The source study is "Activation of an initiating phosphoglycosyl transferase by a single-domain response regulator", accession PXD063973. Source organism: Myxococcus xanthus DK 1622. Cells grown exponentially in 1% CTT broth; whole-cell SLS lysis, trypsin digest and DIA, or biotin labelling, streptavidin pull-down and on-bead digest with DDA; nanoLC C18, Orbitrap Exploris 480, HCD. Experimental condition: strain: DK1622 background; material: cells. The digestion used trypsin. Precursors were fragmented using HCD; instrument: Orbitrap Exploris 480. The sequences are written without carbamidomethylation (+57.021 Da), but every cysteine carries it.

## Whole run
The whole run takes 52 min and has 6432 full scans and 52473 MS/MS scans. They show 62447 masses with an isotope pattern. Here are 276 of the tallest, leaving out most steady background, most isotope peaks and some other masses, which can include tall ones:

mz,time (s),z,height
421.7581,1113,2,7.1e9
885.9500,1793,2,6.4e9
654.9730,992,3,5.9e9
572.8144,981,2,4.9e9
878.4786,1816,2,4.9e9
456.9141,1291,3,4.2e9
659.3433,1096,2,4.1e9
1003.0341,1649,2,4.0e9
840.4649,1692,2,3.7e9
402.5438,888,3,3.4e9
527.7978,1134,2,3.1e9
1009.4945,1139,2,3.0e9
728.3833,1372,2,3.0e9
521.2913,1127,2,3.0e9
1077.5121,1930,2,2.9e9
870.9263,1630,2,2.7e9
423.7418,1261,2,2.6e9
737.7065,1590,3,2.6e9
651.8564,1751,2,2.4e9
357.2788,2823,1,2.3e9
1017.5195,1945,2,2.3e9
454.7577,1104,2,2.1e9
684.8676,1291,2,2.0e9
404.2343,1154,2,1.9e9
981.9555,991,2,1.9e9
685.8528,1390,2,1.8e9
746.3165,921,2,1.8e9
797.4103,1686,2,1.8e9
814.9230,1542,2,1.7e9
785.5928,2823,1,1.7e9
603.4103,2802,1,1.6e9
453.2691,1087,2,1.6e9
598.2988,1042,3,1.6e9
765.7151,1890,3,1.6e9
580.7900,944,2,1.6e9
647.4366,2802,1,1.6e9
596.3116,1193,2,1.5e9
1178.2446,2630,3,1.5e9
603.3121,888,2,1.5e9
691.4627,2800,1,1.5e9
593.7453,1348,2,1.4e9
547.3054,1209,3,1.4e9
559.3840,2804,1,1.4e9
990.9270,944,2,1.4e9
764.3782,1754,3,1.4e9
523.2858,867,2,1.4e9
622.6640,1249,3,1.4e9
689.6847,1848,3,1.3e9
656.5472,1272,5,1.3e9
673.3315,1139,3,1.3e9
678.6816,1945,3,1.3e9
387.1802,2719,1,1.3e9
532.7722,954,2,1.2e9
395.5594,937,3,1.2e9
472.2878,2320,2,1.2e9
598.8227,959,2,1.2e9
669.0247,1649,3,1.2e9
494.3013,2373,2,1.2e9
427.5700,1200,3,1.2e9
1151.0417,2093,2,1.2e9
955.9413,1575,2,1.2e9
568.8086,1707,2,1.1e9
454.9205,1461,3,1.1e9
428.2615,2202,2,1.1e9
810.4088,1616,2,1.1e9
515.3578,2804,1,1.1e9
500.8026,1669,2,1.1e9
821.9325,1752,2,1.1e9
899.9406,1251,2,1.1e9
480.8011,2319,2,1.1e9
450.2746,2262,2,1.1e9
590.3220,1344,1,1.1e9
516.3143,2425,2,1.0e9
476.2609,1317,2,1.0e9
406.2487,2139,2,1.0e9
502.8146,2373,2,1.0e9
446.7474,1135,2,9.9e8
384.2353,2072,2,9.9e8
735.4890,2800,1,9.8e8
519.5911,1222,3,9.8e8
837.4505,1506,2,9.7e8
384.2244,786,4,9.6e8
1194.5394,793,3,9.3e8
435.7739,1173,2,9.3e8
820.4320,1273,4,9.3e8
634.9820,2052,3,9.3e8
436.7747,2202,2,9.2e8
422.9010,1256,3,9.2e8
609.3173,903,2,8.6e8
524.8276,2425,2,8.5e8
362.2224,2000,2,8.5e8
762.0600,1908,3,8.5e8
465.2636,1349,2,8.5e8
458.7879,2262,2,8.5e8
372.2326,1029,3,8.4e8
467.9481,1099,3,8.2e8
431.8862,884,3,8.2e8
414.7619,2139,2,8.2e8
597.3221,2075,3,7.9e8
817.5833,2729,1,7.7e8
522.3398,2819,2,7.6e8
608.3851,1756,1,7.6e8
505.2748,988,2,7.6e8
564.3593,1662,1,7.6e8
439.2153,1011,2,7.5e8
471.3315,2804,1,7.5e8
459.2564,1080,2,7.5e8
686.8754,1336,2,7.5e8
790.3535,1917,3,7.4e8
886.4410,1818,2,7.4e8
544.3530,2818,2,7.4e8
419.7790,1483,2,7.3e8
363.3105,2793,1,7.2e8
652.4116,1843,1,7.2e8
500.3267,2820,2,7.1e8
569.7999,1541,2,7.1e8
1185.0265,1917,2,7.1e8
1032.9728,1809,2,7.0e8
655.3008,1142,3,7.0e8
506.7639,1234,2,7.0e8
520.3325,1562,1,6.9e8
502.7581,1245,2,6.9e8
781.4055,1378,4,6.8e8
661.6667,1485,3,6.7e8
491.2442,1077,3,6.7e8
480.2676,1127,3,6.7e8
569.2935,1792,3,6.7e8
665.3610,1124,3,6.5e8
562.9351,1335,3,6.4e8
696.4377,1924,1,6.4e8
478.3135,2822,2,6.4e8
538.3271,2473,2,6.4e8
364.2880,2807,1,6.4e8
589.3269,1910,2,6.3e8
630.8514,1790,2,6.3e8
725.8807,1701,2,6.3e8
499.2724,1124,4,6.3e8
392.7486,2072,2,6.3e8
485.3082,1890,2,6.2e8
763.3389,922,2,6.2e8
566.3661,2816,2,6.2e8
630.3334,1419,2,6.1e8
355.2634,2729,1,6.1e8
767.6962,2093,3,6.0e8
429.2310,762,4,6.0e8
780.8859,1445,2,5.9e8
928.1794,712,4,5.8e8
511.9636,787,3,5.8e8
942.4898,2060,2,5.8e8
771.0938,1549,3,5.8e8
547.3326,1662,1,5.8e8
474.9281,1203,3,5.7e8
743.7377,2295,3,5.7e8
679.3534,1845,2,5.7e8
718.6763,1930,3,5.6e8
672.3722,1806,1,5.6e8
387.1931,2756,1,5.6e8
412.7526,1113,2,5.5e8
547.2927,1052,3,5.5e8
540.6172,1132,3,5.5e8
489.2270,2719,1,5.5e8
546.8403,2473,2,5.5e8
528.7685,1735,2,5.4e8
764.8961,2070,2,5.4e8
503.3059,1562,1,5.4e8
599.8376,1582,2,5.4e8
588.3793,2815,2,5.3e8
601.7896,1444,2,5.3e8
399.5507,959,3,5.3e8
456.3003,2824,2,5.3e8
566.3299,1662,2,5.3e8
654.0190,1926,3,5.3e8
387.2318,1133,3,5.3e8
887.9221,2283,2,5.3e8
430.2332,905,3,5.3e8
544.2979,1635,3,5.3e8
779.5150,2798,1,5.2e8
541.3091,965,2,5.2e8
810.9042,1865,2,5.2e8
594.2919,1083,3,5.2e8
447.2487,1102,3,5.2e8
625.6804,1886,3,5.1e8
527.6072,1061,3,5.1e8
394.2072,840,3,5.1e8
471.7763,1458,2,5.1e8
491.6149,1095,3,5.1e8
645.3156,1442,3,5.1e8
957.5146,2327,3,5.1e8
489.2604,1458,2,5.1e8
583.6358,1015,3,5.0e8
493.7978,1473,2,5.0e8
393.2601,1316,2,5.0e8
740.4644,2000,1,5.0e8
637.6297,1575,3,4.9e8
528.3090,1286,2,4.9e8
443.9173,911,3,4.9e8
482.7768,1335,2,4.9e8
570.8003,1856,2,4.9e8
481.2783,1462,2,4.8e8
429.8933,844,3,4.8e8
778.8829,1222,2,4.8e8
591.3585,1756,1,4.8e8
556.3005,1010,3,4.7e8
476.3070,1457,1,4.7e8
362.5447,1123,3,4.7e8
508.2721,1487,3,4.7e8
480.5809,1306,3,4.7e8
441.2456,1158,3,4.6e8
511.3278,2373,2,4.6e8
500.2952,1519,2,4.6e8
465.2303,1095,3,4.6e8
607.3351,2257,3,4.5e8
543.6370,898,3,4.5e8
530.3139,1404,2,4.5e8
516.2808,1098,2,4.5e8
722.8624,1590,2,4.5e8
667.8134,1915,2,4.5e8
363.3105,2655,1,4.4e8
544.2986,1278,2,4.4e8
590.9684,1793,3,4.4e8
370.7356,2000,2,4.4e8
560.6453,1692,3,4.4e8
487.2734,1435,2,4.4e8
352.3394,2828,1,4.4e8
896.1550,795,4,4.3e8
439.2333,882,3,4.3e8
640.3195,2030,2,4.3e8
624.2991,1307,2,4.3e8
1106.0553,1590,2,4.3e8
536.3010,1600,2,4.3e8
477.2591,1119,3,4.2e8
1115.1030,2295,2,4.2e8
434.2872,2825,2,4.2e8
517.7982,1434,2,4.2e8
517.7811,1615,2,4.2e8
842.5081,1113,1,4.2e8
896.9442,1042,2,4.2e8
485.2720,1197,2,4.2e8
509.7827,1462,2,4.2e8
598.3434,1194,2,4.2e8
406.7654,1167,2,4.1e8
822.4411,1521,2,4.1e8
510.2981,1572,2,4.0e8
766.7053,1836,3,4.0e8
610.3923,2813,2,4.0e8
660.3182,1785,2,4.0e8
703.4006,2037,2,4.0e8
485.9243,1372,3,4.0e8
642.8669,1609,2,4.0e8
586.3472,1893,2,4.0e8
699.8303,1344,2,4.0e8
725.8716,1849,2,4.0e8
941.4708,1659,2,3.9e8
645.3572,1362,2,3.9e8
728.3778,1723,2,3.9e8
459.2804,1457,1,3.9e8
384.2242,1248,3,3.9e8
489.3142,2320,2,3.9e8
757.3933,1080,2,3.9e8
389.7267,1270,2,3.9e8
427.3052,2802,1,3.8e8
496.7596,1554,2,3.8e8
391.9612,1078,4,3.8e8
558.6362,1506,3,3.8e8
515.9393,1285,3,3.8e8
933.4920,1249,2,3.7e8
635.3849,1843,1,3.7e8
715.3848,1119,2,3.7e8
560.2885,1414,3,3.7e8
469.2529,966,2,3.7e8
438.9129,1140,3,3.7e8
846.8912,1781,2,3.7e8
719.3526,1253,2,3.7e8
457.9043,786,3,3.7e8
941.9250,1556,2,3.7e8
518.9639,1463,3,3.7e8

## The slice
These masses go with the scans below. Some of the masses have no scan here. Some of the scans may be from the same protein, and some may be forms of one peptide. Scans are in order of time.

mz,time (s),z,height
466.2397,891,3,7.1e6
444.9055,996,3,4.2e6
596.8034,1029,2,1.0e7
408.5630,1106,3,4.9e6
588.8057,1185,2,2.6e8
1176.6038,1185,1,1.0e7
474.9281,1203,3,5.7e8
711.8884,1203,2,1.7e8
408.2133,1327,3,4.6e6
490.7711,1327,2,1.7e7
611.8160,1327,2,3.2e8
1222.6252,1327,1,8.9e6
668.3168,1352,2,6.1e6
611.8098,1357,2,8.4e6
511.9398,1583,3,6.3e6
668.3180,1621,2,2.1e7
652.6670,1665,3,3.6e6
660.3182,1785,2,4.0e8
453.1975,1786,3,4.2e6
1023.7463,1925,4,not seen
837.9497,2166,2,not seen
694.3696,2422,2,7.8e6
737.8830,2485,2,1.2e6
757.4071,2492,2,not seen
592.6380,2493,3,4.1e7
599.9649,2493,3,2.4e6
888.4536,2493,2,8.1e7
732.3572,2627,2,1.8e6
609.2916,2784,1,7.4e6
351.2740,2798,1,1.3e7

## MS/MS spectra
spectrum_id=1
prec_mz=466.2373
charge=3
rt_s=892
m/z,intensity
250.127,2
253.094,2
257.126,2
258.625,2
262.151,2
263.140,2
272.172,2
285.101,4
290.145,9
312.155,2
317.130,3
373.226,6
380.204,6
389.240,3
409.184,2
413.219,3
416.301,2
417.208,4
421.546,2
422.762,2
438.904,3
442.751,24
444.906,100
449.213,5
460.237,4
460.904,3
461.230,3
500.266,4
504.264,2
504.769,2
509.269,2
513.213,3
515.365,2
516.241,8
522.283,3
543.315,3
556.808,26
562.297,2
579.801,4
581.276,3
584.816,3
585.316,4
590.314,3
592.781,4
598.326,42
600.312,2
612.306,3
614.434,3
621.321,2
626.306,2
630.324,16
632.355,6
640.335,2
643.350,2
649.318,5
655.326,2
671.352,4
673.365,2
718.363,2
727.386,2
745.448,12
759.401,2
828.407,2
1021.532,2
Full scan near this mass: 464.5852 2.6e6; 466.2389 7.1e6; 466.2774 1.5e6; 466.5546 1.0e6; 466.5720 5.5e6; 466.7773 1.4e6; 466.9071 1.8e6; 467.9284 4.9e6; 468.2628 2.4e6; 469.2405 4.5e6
Explained peaks:
290.145,y2 +DR
516.241,y4 +PE
258.625,y4++
442.751,y7++ +LVR
500.266,y8++ +D
556.808,y9++ +L
630.324,y10++ +M[+15.9949]
285.101,b2 +HM[+15.9949]
513.213,b4 +LD
598.326,y10-CH4SO++
621.321,y10-H2O++
449.213,b4-CH4SO
562.297,b5-CH4SO
444.906,parent-CH4SO+++
460.237,parent-H2O+++
Proposed sequence: HM[+15.9949]LDLVRPEDR
P(correct): 99%
Could also be: nothing close

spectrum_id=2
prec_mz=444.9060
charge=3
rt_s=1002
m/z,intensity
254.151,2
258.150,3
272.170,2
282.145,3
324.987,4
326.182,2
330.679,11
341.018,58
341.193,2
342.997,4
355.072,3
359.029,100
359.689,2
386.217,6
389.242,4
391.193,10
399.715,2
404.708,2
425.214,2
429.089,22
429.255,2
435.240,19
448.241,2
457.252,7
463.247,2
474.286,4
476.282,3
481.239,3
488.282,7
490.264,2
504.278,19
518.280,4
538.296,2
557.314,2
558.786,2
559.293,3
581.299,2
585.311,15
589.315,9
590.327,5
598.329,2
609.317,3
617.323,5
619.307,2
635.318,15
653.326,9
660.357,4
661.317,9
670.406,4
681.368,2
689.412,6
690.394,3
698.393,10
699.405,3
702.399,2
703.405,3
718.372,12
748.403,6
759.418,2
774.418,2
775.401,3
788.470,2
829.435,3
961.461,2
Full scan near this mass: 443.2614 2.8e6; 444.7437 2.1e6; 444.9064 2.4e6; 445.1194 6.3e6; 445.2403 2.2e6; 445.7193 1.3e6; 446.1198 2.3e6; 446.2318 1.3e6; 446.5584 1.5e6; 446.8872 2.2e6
Explained peaks:
391.193,y3 +TDR
504.278,y4 +L
635.318,y5 +M
748.403,y6 +L
386.217,b3 +RTQ
457.252,b4 +A
585.311,b5 +Q
698.393,b6 +L
829.435,b7 +M
681.368,b6-NH3
463.247,b8-NH3++
429.255,a4
557.314,a5
Proposed sequence: RTQAQLMLTDR
P(correct): 99%
Could also be: nothing close

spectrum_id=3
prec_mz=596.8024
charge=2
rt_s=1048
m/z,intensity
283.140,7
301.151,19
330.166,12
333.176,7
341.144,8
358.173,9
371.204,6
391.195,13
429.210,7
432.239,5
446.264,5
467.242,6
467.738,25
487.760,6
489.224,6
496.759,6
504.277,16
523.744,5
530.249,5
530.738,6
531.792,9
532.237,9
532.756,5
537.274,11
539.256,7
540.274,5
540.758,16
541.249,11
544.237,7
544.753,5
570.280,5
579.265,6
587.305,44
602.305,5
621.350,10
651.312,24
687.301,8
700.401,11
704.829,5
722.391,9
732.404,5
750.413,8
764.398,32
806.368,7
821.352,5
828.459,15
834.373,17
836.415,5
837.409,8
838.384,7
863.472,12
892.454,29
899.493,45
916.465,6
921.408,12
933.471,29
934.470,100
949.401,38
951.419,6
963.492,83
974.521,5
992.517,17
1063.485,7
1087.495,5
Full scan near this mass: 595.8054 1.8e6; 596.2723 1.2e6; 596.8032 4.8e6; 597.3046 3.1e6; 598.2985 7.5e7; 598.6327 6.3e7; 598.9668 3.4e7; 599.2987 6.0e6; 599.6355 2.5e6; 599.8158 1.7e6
Explained peaks:
391.195,y3 +TDR
504.277,y4 +L
651.312,y5 +M[+15.9949]
764.398,y6 +L
892.454,y7 +Q
963.492,y8 +A
301.151,b3 +TQA
429.210,b4 +Q
700.401,y6-CH4SO
828.459,y7-CH4SO
899.493,y8-CH4SO
537.274,y9-H2O++
283.140,b3-H2O
330.166,LTD internal
Proposed sequence: TQAQLM[+15.9949]LTDR
P(correct): 99%
Could also be: nothing close

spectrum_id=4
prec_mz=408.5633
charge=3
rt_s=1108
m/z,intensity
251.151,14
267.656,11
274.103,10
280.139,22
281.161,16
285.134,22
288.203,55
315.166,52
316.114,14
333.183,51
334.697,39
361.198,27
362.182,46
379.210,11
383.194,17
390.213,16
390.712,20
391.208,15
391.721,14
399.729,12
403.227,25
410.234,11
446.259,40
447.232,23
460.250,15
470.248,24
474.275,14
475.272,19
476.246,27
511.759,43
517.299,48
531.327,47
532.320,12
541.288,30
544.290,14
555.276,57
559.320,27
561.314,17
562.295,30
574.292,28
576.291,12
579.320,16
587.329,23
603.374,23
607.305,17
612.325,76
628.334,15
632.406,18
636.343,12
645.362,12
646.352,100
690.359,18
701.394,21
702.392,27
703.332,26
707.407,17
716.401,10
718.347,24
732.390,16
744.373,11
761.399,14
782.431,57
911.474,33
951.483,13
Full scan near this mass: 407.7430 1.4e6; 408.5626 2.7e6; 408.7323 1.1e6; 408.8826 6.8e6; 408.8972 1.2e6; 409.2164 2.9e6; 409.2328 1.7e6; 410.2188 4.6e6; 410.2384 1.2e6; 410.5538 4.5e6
Explained peaks:
333.183,y3 +EGK
446.259,y4 +L
517.299,y5 +A
645.362,y6 +Q
732.390,y7 +S
379.210,b3 +QLH
579.320,b5 +LS
315.166,y3-H2O
628.334,y6-NH3
361.198,b3-H2O
362.182,b3-NH3
474.275,b4-H2O
475.272,b4-NH3
561.314,b5-H2O
562.295,b5-NH3
281.161,b5-H2O++
690.359,b6-NH3
761.399,b7-NH3
Proposed sequence: QLHLSQALEGK
P(correct): 99%
Could also be: nothing close

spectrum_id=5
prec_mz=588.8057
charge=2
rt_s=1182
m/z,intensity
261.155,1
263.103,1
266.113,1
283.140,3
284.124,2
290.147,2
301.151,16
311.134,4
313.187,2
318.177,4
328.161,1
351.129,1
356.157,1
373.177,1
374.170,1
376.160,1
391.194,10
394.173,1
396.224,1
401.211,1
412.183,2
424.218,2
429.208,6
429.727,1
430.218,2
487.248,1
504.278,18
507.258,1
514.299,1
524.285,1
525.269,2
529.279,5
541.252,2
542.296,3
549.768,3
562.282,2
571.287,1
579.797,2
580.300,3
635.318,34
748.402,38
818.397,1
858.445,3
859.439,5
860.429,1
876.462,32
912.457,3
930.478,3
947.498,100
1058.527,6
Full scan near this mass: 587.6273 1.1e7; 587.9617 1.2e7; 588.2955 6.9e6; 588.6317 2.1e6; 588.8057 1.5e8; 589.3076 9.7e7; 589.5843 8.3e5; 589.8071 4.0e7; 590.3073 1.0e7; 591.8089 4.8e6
Against scan 3, this peptide measures about 15.99 Da lighter. Recurring here: that scan's b3, b4, y3 and y4. Shifted by that mass: that scan's y5 to 635.318, y6 to 748.402, y7 to 876.462, y8 to 947.498.
Explained peaks:
290.147,y2 +DR
391.194,y3 +T
504.278,y4 +L
635.318,y5 +M
748.402,y6 +L
876.462,y7 +Q
947.498,y8 +A
301.151,b3 +TQA
429.208,b4 +Q
542.296,b5 +L
374.170,y3-NH3
487.248,y4-NH3
858.445,y7-H2O
859.439,y7-NH3
429.727,y7-H2O++
430.218,y7-NH3++
930.478,y8-NH3
1058.527,y9-NH3
529.279,y9-H2O++
283.140,b3-H2O
284.124,b3-NH3
412.183,b4-NH3
524.285,b5-H2O
525.269,b5-NH3
401.211,a4
514.299,a5
579.797,parent-H2O++
313.187,AQL internal
328.161,QAQ internal
Proposed sequence: TQAQLMLTDR
P(correct): 99%
Could also be: nothing close

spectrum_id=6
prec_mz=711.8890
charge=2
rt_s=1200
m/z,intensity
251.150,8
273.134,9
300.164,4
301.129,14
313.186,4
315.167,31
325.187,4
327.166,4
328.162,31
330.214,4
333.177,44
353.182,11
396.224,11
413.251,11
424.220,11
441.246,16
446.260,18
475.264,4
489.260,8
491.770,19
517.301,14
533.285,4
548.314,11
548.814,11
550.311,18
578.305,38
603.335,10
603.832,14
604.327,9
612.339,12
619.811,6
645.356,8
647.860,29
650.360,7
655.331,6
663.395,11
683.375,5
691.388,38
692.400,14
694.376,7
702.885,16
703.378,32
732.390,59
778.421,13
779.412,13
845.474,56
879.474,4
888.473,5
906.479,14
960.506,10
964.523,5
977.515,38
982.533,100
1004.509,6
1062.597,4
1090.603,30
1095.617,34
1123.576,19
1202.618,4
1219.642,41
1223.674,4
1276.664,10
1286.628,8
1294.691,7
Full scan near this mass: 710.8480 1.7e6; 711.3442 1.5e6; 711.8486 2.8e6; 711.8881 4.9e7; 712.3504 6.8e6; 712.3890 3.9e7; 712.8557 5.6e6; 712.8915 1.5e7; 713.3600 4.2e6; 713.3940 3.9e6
Against scan 4, the neutral mass is about 199.10 Da heavier. Shared peaks include that scan's y3, y4, y5, y6 and y7. Shifted by that mass: that scan's b3 to 578.305 (b6 here), b5 to 778.421 (b8 here).
Explained peaks:
333.177,y3 +EGK
446.260,y4 +L
517.301,y5 +A
645.356,y6 +Q
732.390,y7 +S
845.474,y8 +L
982.533,y9 +H
491.770,y9++
1095.617,y10 +L
548.314,y10++
1223.674,y11 +Q
612.339,y11++
647.860,y12++ +A
683.375,y13++ +A
328.162,b4
441.246,b5 +L
578.305,b6 +H
691.388,b7 +L
778.421,b8 +S
906.479,b9 +Q
977.515,b10 +A
489.260,b10++
1090.603,b11 +L
1219.642,b12 +E
1276.664,b13 +G
315.167,y3-H2O
964.523,y9-H2O
603.335,y11-H2O++
603.832,y11-NH3++
424.220,b5-NH3
888.473,b9-H2O
1202.618,b12-NH3
413.251,a5
550.311,a6
663.395,a7
702.885,parent-H2O++
703.378,parent-NH3++
251.150,LH internal
313.186,AQL internal
548.814,y10++ isotope
Proposed sequence: GAAQLHLSQALEGK
P(correct): 99%
Could also be: nothing close

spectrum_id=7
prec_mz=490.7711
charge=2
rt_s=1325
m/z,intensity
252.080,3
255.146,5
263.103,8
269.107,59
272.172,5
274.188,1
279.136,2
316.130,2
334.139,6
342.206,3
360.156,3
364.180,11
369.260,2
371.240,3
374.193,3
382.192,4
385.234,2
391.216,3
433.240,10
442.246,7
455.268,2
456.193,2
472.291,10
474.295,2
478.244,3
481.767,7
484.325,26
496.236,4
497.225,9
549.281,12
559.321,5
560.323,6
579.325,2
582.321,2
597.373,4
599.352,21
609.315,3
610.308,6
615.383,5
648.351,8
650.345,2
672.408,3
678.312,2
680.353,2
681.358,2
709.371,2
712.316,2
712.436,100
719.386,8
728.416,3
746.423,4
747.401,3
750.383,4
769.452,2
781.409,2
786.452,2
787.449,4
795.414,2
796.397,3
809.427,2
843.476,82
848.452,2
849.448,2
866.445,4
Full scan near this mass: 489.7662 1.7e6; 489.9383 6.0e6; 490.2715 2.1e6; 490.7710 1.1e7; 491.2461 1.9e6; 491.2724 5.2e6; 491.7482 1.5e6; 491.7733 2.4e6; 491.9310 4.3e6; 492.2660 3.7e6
Explained peaks:
272.172,y2 +RP
371.240,y3 +V
484.325,y4 +L
599.352,y5 +D
712.436,y6 +L
843.476,y7 +M
269.107,b2 +HM
382.192,b3 +L
610.308,b5 +DL
709.371,b6 +V
433.240,b7++ +R
255.146,y2-NH3
582.321,y5-NH3
364.180,b3-H2O
848.452,b7-NH3
481.767,parent-H2O++
369.260,LVR internal
Proposed sequence: HMLDLVRP
P(correct): 99%
Could also be: nothing close

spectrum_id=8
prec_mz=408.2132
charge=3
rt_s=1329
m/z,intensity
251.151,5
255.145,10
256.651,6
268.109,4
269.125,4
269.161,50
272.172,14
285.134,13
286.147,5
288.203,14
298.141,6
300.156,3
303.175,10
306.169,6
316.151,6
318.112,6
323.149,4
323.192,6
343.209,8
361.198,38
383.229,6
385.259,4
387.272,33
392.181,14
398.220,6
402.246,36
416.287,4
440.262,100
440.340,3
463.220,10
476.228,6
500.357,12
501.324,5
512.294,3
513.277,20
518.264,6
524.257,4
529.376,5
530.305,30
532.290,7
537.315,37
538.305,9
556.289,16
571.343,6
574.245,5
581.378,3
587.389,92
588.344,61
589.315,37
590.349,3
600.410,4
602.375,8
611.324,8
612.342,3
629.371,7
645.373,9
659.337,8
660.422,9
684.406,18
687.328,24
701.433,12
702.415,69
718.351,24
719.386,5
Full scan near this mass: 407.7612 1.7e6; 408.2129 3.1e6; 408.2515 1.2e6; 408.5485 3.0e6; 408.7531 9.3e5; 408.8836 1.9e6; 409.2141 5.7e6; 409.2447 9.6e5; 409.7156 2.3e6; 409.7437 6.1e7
Explained peaks:
303.175,y2 +QR
402.246,y3 +V
530.305,y4 +Q
629.371,y5 +V
392.181,b3 +YLD
463.220,b4 +A
286.147,y2-NH3
512.294,y4-H2O
513.277,y4-NH3
612.342,y5-NH3
Proposed sequence: YLDAMVQVQR
P(correct): 90%
Could also be: nothing close
Likely interfering peptide: FHLTGMPPAPR (3+), giving y2 272.172, b2 285.134, y3 343.209, b3 398.220, y4 440.262, y5 537.315, b5 556.289, b6 687.328

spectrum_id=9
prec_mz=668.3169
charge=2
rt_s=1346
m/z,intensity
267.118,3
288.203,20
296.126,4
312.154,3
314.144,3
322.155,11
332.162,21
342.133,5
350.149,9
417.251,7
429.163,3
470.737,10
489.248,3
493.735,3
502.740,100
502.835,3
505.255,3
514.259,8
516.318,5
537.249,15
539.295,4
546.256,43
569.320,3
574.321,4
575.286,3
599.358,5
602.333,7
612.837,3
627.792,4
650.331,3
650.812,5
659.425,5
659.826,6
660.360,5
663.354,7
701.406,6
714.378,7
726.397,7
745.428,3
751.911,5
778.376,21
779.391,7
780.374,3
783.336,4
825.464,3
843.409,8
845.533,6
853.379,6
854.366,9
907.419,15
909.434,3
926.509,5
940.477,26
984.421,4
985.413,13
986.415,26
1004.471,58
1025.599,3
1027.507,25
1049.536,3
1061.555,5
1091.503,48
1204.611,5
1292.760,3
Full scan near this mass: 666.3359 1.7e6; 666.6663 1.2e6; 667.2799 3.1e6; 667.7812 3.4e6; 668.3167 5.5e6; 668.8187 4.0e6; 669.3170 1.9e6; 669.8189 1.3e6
Explained peaks:
288.203,y2 +LR
516.318,y4 +VE
663.354,y5 +M[+15.9949]
778.376,y6 +D
907.419,y7 +E
1004.471,y8 +P
502.740,y8++
1091.503,y9 +S
546.256,y9++
332.162,b3 +MLS
714.378,y6-CH4SO
940.477,y8-CH4SO
470.737,y8-CH4SO++
493.735,y8-H2O++
1027.507,y9-CH4SO
514.259,y9-CH4SO++
537.249,y9-H2O++
429.163,SPED internal
Proposed sequence: MLSPEDM[+15.9949]VELR
P(correct): 99%
Could also be: nothing close

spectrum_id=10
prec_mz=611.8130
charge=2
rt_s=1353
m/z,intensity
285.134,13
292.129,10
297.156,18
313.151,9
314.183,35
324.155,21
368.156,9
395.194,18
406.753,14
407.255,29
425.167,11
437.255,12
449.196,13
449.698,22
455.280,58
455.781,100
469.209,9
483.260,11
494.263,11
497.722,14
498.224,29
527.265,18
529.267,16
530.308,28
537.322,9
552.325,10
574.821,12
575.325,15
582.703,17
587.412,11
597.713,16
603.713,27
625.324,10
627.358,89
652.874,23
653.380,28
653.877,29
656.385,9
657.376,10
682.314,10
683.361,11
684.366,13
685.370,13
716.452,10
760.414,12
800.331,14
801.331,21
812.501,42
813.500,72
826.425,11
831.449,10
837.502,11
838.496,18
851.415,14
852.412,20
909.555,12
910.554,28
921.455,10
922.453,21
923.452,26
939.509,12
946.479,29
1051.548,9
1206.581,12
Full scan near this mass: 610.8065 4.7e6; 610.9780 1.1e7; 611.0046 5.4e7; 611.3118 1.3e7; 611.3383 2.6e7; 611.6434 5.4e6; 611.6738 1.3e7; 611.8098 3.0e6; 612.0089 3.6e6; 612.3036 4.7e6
Explained peaks:
530.308,y4
760.414,y6 +MV
831.449,y7 +A
946.479,y8 +D
Proposed sequence: YLDAMVQVQR
P(correct): 90%
Could also be: nothing close
Likely interfering peptide: VPAQMPPEAPPELVAKR (3+), giving b5 527.265, y7 812.501, y8 909.555, b9 921.455

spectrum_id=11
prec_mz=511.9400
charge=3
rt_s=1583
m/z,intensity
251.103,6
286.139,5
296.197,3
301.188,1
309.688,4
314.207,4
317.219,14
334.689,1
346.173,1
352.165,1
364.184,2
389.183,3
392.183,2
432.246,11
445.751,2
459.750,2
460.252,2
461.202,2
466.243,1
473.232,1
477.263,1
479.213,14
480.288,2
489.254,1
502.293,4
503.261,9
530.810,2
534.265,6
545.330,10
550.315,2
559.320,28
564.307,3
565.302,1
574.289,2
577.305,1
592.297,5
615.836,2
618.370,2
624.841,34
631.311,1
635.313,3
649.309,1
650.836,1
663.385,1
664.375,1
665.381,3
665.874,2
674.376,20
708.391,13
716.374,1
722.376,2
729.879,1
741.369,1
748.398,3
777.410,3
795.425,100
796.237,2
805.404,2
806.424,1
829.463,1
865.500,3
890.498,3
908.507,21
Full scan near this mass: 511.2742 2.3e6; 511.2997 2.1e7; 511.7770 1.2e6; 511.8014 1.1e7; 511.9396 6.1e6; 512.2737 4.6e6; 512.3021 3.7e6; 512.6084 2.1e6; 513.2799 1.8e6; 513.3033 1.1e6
Explained peaks:
618.370,y5
309.688,y5++
480.288,y8++ +LLD
530.810,y9++ +T
559.320,y10++ +G
624.841,y11++ +M
674.376,y12++ +V
286.139,b3 +GEV
716.374,y6-NH3
550.315,y10-H2O++
615.836,y11-H2O++
389.183,VMGT internal
Proposed sequence: GEVMGTLLDVTSRR
P(correct): 90%
Could also be: nothing close

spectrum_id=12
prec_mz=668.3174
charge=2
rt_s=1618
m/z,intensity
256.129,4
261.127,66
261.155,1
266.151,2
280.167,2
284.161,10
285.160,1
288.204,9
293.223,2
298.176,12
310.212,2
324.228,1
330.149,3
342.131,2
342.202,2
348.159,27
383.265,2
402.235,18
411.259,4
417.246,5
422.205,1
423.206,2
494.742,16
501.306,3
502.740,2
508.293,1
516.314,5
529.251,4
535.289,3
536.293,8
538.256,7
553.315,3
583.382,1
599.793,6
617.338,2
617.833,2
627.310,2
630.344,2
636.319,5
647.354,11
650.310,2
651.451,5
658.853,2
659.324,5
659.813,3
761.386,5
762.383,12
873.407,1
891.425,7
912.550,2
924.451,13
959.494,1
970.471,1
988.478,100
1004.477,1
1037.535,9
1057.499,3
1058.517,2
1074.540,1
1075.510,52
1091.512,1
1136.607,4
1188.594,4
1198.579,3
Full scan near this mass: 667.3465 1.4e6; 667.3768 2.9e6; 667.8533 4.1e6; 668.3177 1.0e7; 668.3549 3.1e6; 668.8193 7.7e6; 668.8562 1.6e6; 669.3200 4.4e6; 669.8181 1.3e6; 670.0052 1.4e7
Explained peaks:
288.204,y2 +LR
417.246,y3 +E
516.314,y4 +V
647.354,y5 +M
762.383,y6 +D
891.425,y7 +E
988.478,y8 +P
494.742,y8++
1075.510,y9 +S
538.256,y9++
1188.594,y10 +L
261.127,b2 +M[+15.9949]L
348.159,b3 +S
873.407,y7-H2O
970.471,y8-H2O
1057.499,y9-H2O
529.251,y9-H2O++
284.161,b3-CH4SO
330.149,b3-H2O
636.319,parent-CH4SO++
342.131,PED internal
342.202,VEL internal
Proposed sequence: M[+15.9949]LSPEDMVELR
P(correct): 99%
Could also be: nothing close
Likely interfering peptide: TPVIYMEVPGTK (2+), giving b3 298.176, y4 402.235, b4 411.259, y5 501.306, y6 630.344, y7 761.386, y8 924.451, y9 1037.535, y10 1136.607

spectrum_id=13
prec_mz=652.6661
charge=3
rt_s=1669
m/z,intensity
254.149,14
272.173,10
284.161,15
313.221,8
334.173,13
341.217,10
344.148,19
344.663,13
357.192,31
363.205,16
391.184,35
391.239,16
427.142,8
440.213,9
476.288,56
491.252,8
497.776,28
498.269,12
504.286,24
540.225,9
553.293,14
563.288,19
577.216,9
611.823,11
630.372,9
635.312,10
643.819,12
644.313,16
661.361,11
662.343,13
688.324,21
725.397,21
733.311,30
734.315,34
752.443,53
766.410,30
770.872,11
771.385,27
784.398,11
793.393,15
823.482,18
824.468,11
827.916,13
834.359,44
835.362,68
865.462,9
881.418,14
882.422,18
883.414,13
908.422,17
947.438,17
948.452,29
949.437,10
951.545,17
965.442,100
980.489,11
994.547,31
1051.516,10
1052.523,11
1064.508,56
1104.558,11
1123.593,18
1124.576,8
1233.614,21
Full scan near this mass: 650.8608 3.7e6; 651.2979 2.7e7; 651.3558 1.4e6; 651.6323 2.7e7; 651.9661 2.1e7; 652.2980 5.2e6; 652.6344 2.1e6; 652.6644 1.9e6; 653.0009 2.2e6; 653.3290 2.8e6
Explained peaks:
491.252,y5
784.398,y8 +GHV
994.547,y10 +PL
497.776,y10++
1123.593,y11 +E
611.823,y12++ +V
661.361,y13++ +V
725.397,y15++ +GA
344.148,b3 +DDL
766.410,y8-H2O
553.293,y11-H2O++
882.422,b18-H2O++
Proposed sequence: DDLYGAVVEPLGHVSAASR
P(correct): 90%
Could also be: nothing close

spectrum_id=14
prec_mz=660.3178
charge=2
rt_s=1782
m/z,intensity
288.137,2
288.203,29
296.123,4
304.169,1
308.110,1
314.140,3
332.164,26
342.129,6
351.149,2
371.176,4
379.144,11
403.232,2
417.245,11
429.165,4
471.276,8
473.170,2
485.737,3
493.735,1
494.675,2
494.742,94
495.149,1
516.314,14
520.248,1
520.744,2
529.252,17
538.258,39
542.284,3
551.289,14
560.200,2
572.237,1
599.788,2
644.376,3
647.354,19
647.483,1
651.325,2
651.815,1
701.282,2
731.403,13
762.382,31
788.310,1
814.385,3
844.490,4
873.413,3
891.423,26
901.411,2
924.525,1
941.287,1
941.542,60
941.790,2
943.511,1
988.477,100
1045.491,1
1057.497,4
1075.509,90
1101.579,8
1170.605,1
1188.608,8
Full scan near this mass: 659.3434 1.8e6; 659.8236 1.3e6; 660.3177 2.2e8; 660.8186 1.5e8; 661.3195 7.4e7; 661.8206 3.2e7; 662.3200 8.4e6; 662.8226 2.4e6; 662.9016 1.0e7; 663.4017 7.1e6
Relative to scan 9, the neutral mass is about 16.00 Da lighter. Recurring here: scan 9's b3, y2 and y4. Moved by the same mass, divided by the ion's charge: scan 9's y5 to 647.354, y6 to 762.382, y7 to 891.423, y8 to 988.477, y8++ to 494.742.
Explained peaks:
288.203,y2 +LR
417.245,y3 +E
516.314,y4 +V
647.354,y5 +M
762.382,y6 +D
891.423,y7 +E
988.477,y8 +P
494.742,y8++
1075.509,y9 +S
538.258,y9++
332.164,b3 +MLS
873.413,y7-H2O
485.737,y8-H2O++
1057.497,y9-H2O
529.252,y9-H2O++
304.169,a3
342.129,PED internal
473.170,PEDM internal
572.237,PEDMV internal
701.282,PEDMVE internal
Proposed sequence: MLSPEDMVELR
P(correct): 99%
Could also be: nothing close

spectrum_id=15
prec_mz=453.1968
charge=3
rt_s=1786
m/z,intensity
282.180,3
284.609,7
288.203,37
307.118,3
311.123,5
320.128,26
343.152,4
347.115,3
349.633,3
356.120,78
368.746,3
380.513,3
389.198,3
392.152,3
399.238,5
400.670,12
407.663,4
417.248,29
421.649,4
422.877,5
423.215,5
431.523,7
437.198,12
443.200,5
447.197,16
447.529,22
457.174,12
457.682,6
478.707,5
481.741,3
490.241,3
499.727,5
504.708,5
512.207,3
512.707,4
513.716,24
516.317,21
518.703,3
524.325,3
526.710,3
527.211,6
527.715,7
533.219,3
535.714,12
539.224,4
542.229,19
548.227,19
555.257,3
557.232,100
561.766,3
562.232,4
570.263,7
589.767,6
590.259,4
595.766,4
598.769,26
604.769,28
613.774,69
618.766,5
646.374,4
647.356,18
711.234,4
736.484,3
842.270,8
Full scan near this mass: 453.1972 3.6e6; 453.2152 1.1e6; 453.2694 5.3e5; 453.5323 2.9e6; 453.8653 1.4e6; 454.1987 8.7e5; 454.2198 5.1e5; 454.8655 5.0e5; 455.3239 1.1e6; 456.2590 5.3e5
Relative to scan 14, the neutral mass is about 37.95 Da heavier. Shared peaks include that scan's y2, y3, y4 and y5. Shifted by that mass, divided by the ion's charge: scan 14's y8++ to 513.716, y9++ to 557.232.
Explained peaks:
288.203,y2 +LR
417.248,y3 +E
516.317,y4 +V
647.356,y5 +M
400.670,y6++ +D[+37.9469]
513.716,y8++ +PE
557.232,y9++ +S
613.774,y10++ +L
711.234,b6
842.270,b7 +M
399.238,y3-H2O
392.152,y6-NH3++
504.708,y8-H2O++
548.227,y9-H2O++
604.769,y10-H2O++
447.197,parent-H2O+++
447.529,parent-H2O+++ isotope
Proposed sequence: MLSPEDMVELR with a calcium ion in place of two protons (+37.947 Da) (unlocalised)
P(correct): 90%
Could also be: nothing close

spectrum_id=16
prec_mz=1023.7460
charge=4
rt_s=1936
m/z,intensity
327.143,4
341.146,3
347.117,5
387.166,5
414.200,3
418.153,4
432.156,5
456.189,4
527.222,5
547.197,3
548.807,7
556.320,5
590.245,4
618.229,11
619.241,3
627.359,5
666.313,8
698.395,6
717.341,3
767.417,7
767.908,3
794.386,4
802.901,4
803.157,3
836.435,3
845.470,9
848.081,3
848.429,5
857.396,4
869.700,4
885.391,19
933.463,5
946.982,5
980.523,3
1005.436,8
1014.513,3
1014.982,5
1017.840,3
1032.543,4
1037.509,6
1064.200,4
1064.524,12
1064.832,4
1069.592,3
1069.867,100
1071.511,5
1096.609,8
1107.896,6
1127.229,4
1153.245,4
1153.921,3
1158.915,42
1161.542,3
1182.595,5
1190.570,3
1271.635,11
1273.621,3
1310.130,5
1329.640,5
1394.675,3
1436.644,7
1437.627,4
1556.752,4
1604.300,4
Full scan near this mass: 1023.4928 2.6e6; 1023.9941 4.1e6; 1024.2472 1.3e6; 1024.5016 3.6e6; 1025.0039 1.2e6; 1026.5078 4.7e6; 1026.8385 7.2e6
Explained peaks:
767.417,y13++
946.982,y16++ +PFD
1271.635,y22++
1037.509,y27+++
1604.300,y28++ +P
1069.867,y28+++
1158.915,y31+++ +PGI
1182.595,y32+++ +A
387.166,b3 +AEW
547.197,b4 +C
618.229,b5 +A
885.391,b8 +PGI
857.396,a8
347.117,WC internal
418.153,WCA internal
666.313,PPNLED internal
Proposed sequence: AEWCAPGIPPNLEDPNMHGLPFDAALRPHQSEQLQR
P(correct): 60%
Could also be: nothing close

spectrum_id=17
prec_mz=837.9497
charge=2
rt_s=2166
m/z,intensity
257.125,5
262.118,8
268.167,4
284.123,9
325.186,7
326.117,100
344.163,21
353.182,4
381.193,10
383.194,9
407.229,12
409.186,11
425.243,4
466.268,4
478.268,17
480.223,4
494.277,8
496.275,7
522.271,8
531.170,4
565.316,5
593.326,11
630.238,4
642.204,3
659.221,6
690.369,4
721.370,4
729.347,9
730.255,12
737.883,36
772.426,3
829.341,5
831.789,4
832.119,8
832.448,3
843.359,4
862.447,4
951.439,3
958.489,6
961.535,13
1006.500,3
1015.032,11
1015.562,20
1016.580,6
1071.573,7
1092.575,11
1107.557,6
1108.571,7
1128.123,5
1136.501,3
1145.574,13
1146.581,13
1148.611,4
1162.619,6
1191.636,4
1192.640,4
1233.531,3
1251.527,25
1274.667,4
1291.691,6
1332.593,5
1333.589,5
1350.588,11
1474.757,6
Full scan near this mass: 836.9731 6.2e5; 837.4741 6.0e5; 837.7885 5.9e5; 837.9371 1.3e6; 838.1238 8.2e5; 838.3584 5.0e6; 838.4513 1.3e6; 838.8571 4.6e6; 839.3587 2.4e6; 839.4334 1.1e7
Explained peaks:
690.369,y6
961.535,y9 +GTL
1092.575,y10 +M
1191.636,y11 +V
1474.757,y14 +PGE
737.883,y14++
1192.640,y11 isotope
Proposed sequence: TVPGEVMGTLLDVTSR
P(correct): 55%
Could also be: nothing close

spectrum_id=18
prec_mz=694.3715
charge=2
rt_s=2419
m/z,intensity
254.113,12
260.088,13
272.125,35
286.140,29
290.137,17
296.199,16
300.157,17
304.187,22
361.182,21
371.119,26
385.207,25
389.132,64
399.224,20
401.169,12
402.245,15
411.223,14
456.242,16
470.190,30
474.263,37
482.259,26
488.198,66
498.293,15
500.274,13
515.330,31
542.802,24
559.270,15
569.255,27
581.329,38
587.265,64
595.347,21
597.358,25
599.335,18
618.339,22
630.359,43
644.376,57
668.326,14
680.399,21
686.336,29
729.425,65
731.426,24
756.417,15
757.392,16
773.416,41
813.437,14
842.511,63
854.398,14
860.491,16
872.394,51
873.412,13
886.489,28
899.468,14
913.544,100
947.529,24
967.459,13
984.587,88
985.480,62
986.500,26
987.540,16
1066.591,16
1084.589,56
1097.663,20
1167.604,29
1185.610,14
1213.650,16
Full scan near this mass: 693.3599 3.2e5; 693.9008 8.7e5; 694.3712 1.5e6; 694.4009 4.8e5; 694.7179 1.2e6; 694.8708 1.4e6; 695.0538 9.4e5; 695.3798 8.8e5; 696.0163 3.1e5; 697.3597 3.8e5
Explained peaks:
304.187,y3 +TLA
260.088,b3 +SDG
389.132,b4 +E
488.198,b5 +V
587.265,b6 +V
686.336,b7 +V
872.394,b9 +AD
985.480,b10 +L
1185.610,b12 +VT
371.119,b4-H2O
470.190,b5-H2O
569.255,b6-H2O
668.326,b7-H2O
854.398,b9-H2O
967.459,b10-H2O
1167.604,b12-H2O
559.270,a6
286.140,GEV internal
300.157,ADL internal
385.207,GEVV internal
399.224,VADL internal
401.169,DGEV internal
Proposed sequence: SDGEVVVADLVTLA
P(correct): 99%
Could also be: nothing close

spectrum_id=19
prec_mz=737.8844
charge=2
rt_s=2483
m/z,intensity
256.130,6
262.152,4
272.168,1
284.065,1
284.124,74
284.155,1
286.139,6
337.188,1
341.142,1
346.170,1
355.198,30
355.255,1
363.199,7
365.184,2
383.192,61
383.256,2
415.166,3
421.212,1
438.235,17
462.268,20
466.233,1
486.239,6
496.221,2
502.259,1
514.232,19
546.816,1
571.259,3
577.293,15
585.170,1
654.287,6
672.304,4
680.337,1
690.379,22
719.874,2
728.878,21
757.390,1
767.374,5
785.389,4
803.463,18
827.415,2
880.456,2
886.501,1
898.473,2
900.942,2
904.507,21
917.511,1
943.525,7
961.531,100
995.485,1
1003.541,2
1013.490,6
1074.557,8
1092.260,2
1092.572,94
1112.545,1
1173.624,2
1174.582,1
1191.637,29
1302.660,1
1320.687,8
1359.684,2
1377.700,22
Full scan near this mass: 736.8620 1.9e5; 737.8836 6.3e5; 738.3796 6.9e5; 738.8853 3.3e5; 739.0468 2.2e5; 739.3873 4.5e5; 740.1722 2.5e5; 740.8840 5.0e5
Explained peaks:
262.152,y2 +SR
363.199,y3 +T
462.268,y4 +V
577.293,y5 +D
690.379,y6 +L
803.463,y7 +L
904.507,y8 +T
961.531,y9 +G
1092.572,y10 +M
1191.637,y11 +V
1320.687,y12 +E
1377.700,y13 +G
284.124,b3 +PGE
383.192,b4 +V
514.232,b5 +M
571.259,b6 +G
672.304,b7 +T
785.389,b8 +L
898.473,b9 +L
1013.490,b10 +D
346.170,y3-NH3
886.501,y8-H2O
943.525,y9-H2O
1074.557,y10-H2O
1173.624,y11-H2O
1302.660,y12-H2O
1359.684,y13-H2O
365.184,b4-H2O
496.221,b5-H2O
654.287,b7-H2O
767.374,b8-H2O
880.456,b9-H2O
995.485,b10-H2O
256.130,a3
355.198,a4
486.239,a5
757.390,a8
728.878,parent-H2O++
286.139,GEV internal
Proposed sequence: PGEVMGTLLDVTSR
P(correct): 99%
Could also be: nothing close

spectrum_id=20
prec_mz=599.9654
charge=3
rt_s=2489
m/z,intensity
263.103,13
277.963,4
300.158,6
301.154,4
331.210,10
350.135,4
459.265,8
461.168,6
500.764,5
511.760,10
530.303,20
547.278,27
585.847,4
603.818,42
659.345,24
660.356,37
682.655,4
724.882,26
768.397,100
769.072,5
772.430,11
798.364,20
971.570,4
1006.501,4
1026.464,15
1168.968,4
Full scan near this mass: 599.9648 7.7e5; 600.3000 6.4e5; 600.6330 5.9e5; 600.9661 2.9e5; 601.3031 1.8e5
Explained peaks: no assignments
Proposed sequence: unidentified

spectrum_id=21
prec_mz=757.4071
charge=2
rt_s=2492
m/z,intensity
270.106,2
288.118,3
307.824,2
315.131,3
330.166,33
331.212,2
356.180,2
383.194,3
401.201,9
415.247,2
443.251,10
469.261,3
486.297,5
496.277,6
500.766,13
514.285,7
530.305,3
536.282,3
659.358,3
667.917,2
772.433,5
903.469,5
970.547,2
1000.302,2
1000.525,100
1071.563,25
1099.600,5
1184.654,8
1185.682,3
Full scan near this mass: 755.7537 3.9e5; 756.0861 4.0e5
Explained peaks:
331.212,y3 +GVR
530.305,y5 +AQ
659.358,y6 +E
772.433,y7 +L
903.469,y8 +M
1000.525,y9 +P
500.766,y9++
1071.563,y10 +A
536.282,y10++
1184.654,y11 +L
330.166,b3 +SEL
443.251,b4 +L
514.285,b5 +A
496.277,b5-H2O
Proposed sequence: SELLAPMLEAQGVR
P(correct): 99%
Could also be: nothing close

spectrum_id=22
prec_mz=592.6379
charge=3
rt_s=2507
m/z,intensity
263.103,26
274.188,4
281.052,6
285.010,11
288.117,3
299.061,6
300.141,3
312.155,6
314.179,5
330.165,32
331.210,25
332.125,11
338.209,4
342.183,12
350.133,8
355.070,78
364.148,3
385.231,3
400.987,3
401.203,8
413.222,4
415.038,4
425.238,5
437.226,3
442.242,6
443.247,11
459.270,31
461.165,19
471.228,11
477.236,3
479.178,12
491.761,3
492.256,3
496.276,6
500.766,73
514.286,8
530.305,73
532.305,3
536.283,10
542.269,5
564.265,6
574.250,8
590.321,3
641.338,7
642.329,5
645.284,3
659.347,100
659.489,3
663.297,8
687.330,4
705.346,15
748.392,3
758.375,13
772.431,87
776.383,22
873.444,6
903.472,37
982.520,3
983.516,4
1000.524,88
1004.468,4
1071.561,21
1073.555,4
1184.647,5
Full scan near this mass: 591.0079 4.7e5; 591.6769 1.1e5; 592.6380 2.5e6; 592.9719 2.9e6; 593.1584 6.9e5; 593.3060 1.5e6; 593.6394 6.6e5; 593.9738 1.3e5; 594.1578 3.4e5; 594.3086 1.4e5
Relative to scan 21, the neutral mass is about 262.09 Da heavier. The peaks in common include scan 21's y6, y7, y8, y9, y9++, y10, y10++ and y11. Shifted by that mass: scan 21's b4 to 705.346 (b6 here), b5 to 776.383 (b7 here).
Explained peaks:
274.188,y2 +VR
331.210,y3 +G
459.270,y4 +Q
530.305,y5 +A
659.347,y6 +E
772.431,y7 +L
903.472,y8 +M
1000.524,y9 +P
500.766,y9++
1071.561,y10 +A
536.283,y10++
1184.647,y11 +L
263.103,b2 +DF
350.133,b3 +S
479.178,b4 +E
705.346,b6 +LL
776.383,b7 +A
873.444,b8 +P
1004.468,b9 +M
314.179,y3-NH3
442.242,y4-NH3
641.338,y6-H2O
982.520,y9-H2O
491.761,y9-H2O++
492.256,y9-NH3++
332.125,b3-H2O
461.165,b4-H2O
574.250,b5-H2O
687.330,b6-H2O
758.375,b7-H2O
748.392,a7
312.155,SEL-H2O internal
330.165,SEL internal
342.183,PML internal
364.148,FSE internal
413.222,LAPM internal
443.247,SELL internal
471.228,PMLE internal
477.236,FSEL internal
Proposed sequence: DFSELLAPMLEAQGVR
P(correct): 99%
Could also be: nothing close

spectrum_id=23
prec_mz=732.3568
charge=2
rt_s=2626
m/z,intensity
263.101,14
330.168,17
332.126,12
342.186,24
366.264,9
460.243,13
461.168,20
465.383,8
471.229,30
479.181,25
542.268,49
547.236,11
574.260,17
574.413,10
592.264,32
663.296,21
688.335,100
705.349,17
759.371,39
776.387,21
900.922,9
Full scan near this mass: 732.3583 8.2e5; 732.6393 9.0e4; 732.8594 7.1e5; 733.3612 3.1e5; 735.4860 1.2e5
Compared with scan 22, this peptide measures about 312.19 Da lighter. Shared peaks include scan 22's b2, b4, b6 and b7. Moved by the same mass: scan 22's y7 to 460.243 (y4 here), y9 to 688.335 (y6 here), y10 to 759.371 (y7 here).
Explained peaks:
460.243,y4
688.335,y6 +PM
759.371,y7 +A
263.101,b2 +DF
479.181,b4 +SE
592.264,b5 +L
705.349,b6 +L
776.387,b7 +A
332.126,b3-H2O
461.168,b4-H2O
574.260,b5-H2O
330.168,SEL internal
342.186,PML internal
471.229,PMLE internal
542.268,PMLEA internal
Proposed sequence: DFSELLAPMLEAQ
P(correct): 99%
Could also be: nothing close

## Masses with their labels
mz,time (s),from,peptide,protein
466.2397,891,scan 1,HM[+15.9949]LDLVRPEDR,histidine kinase (Q1DEP3)
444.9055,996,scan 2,RTQAQLMLTDR,histidine kinase (Q1DEP3)
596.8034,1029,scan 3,TQAQLM[+15.9949]LTDR,histidine kinase (Q1DEP3)
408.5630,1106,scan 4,QLHLSQALEGK,histidine kinase (Q1DEP3)
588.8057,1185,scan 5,TQAQLMLTDR,histidine kinase (Q1DEP3)
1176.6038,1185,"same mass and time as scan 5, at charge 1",TQAQLMLTDR,histidine kinase (Q1DEP3)
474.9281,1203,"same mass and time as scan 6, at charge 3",GAAQLHLSQALEGK,histidine kinase (Q1DEP3)
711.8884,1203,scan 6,GAAQLHLSQALEGK,histidine kinase (Q1DEP3)
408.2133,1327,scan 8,YLDAMVQVQR,histidine kinase (Q1DEP3)
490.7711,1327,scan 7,HMLDLVRP,histidine kinase (Q1DEP3)
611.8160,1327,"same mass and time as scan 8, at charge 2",YLDAMVQVQR,histidine kinase (Q1DEP3)
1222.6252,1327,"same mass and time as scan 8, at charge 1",YLDAMVQVQR,histidine kinase (Q1DEP3)
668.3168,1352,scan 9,MLSPEDM[+15.9949]VELR,histidine kinase (Q1DEP3)
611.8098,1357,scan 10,YLDAMVQVQR,histidine kinase (Q1DEP3)
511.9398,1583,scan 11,GEVMGTLLDVTSRR,histidine kinase (Q1DEP3)
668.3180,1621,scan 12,M[+15.9949]LSPEDMVELR,histidine kinase (Q1DEP3)
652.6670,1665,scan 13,DDLYGAVVEPLGHVSAASR,histidine kinase (Q1DEP3)
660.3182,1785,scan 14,MLSPEDMVELR,histidine kinase (Q1DEP3)
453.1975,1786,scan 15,"MLSPEDMVELR plus a calcium ion in place of two protons (+37.947 Da), site not determined",histidine kinase (Q1DEP3)
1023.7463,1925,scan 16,AEWCAPGIPPNLEDPNMHGLPFDAALRPHQSEQLQR (uncertain),"histidine kinase (Q1DEP3), if the peptide is right"
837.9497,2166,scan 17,TVPGEVMGTLLDVTSR (uncertain),"histidine kinase (Q1DEP3), if the peptide is right"
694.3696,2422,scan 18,SDGEVVVADLVTLA,histidine kinase (Q1DEP3)
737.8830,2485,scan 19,PGEVMGTLLDVTSR,histidine kinase (Q1DEP3)
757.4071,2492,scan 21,SELLAPMLEAQGVR,histidine kinase (Q1DEP3)
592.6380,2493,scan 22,DFSELLAPMLEAQGVR,histidine kinase (Q1DEP3)
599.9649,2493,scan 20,no label,-
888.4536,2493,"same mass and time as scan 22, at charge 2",DFSELLAPMLEAQGVR,histidine kinase (Q1DEP3)
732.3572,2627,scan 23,DFSELLAPMLEAQ,histidine kinase (Q1DEP3)
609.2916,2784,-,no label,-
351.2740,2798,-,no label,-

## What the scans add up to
- Scans 1, 2, 3, 4, 5, 6, 7, 8, 9, 10, 11, 12, 13, 14, 15, 18, 19, 21, 22 and 23: 15 peptides of histidine kinase (MXAN_0612, Q1DEP3). These scans cover residues 145-159, 171-180, 189-207, 272-287, 400-424, 437-450, 471-481 and 521-531 of its 723 residues. Scans 16 and 17 may belong here too.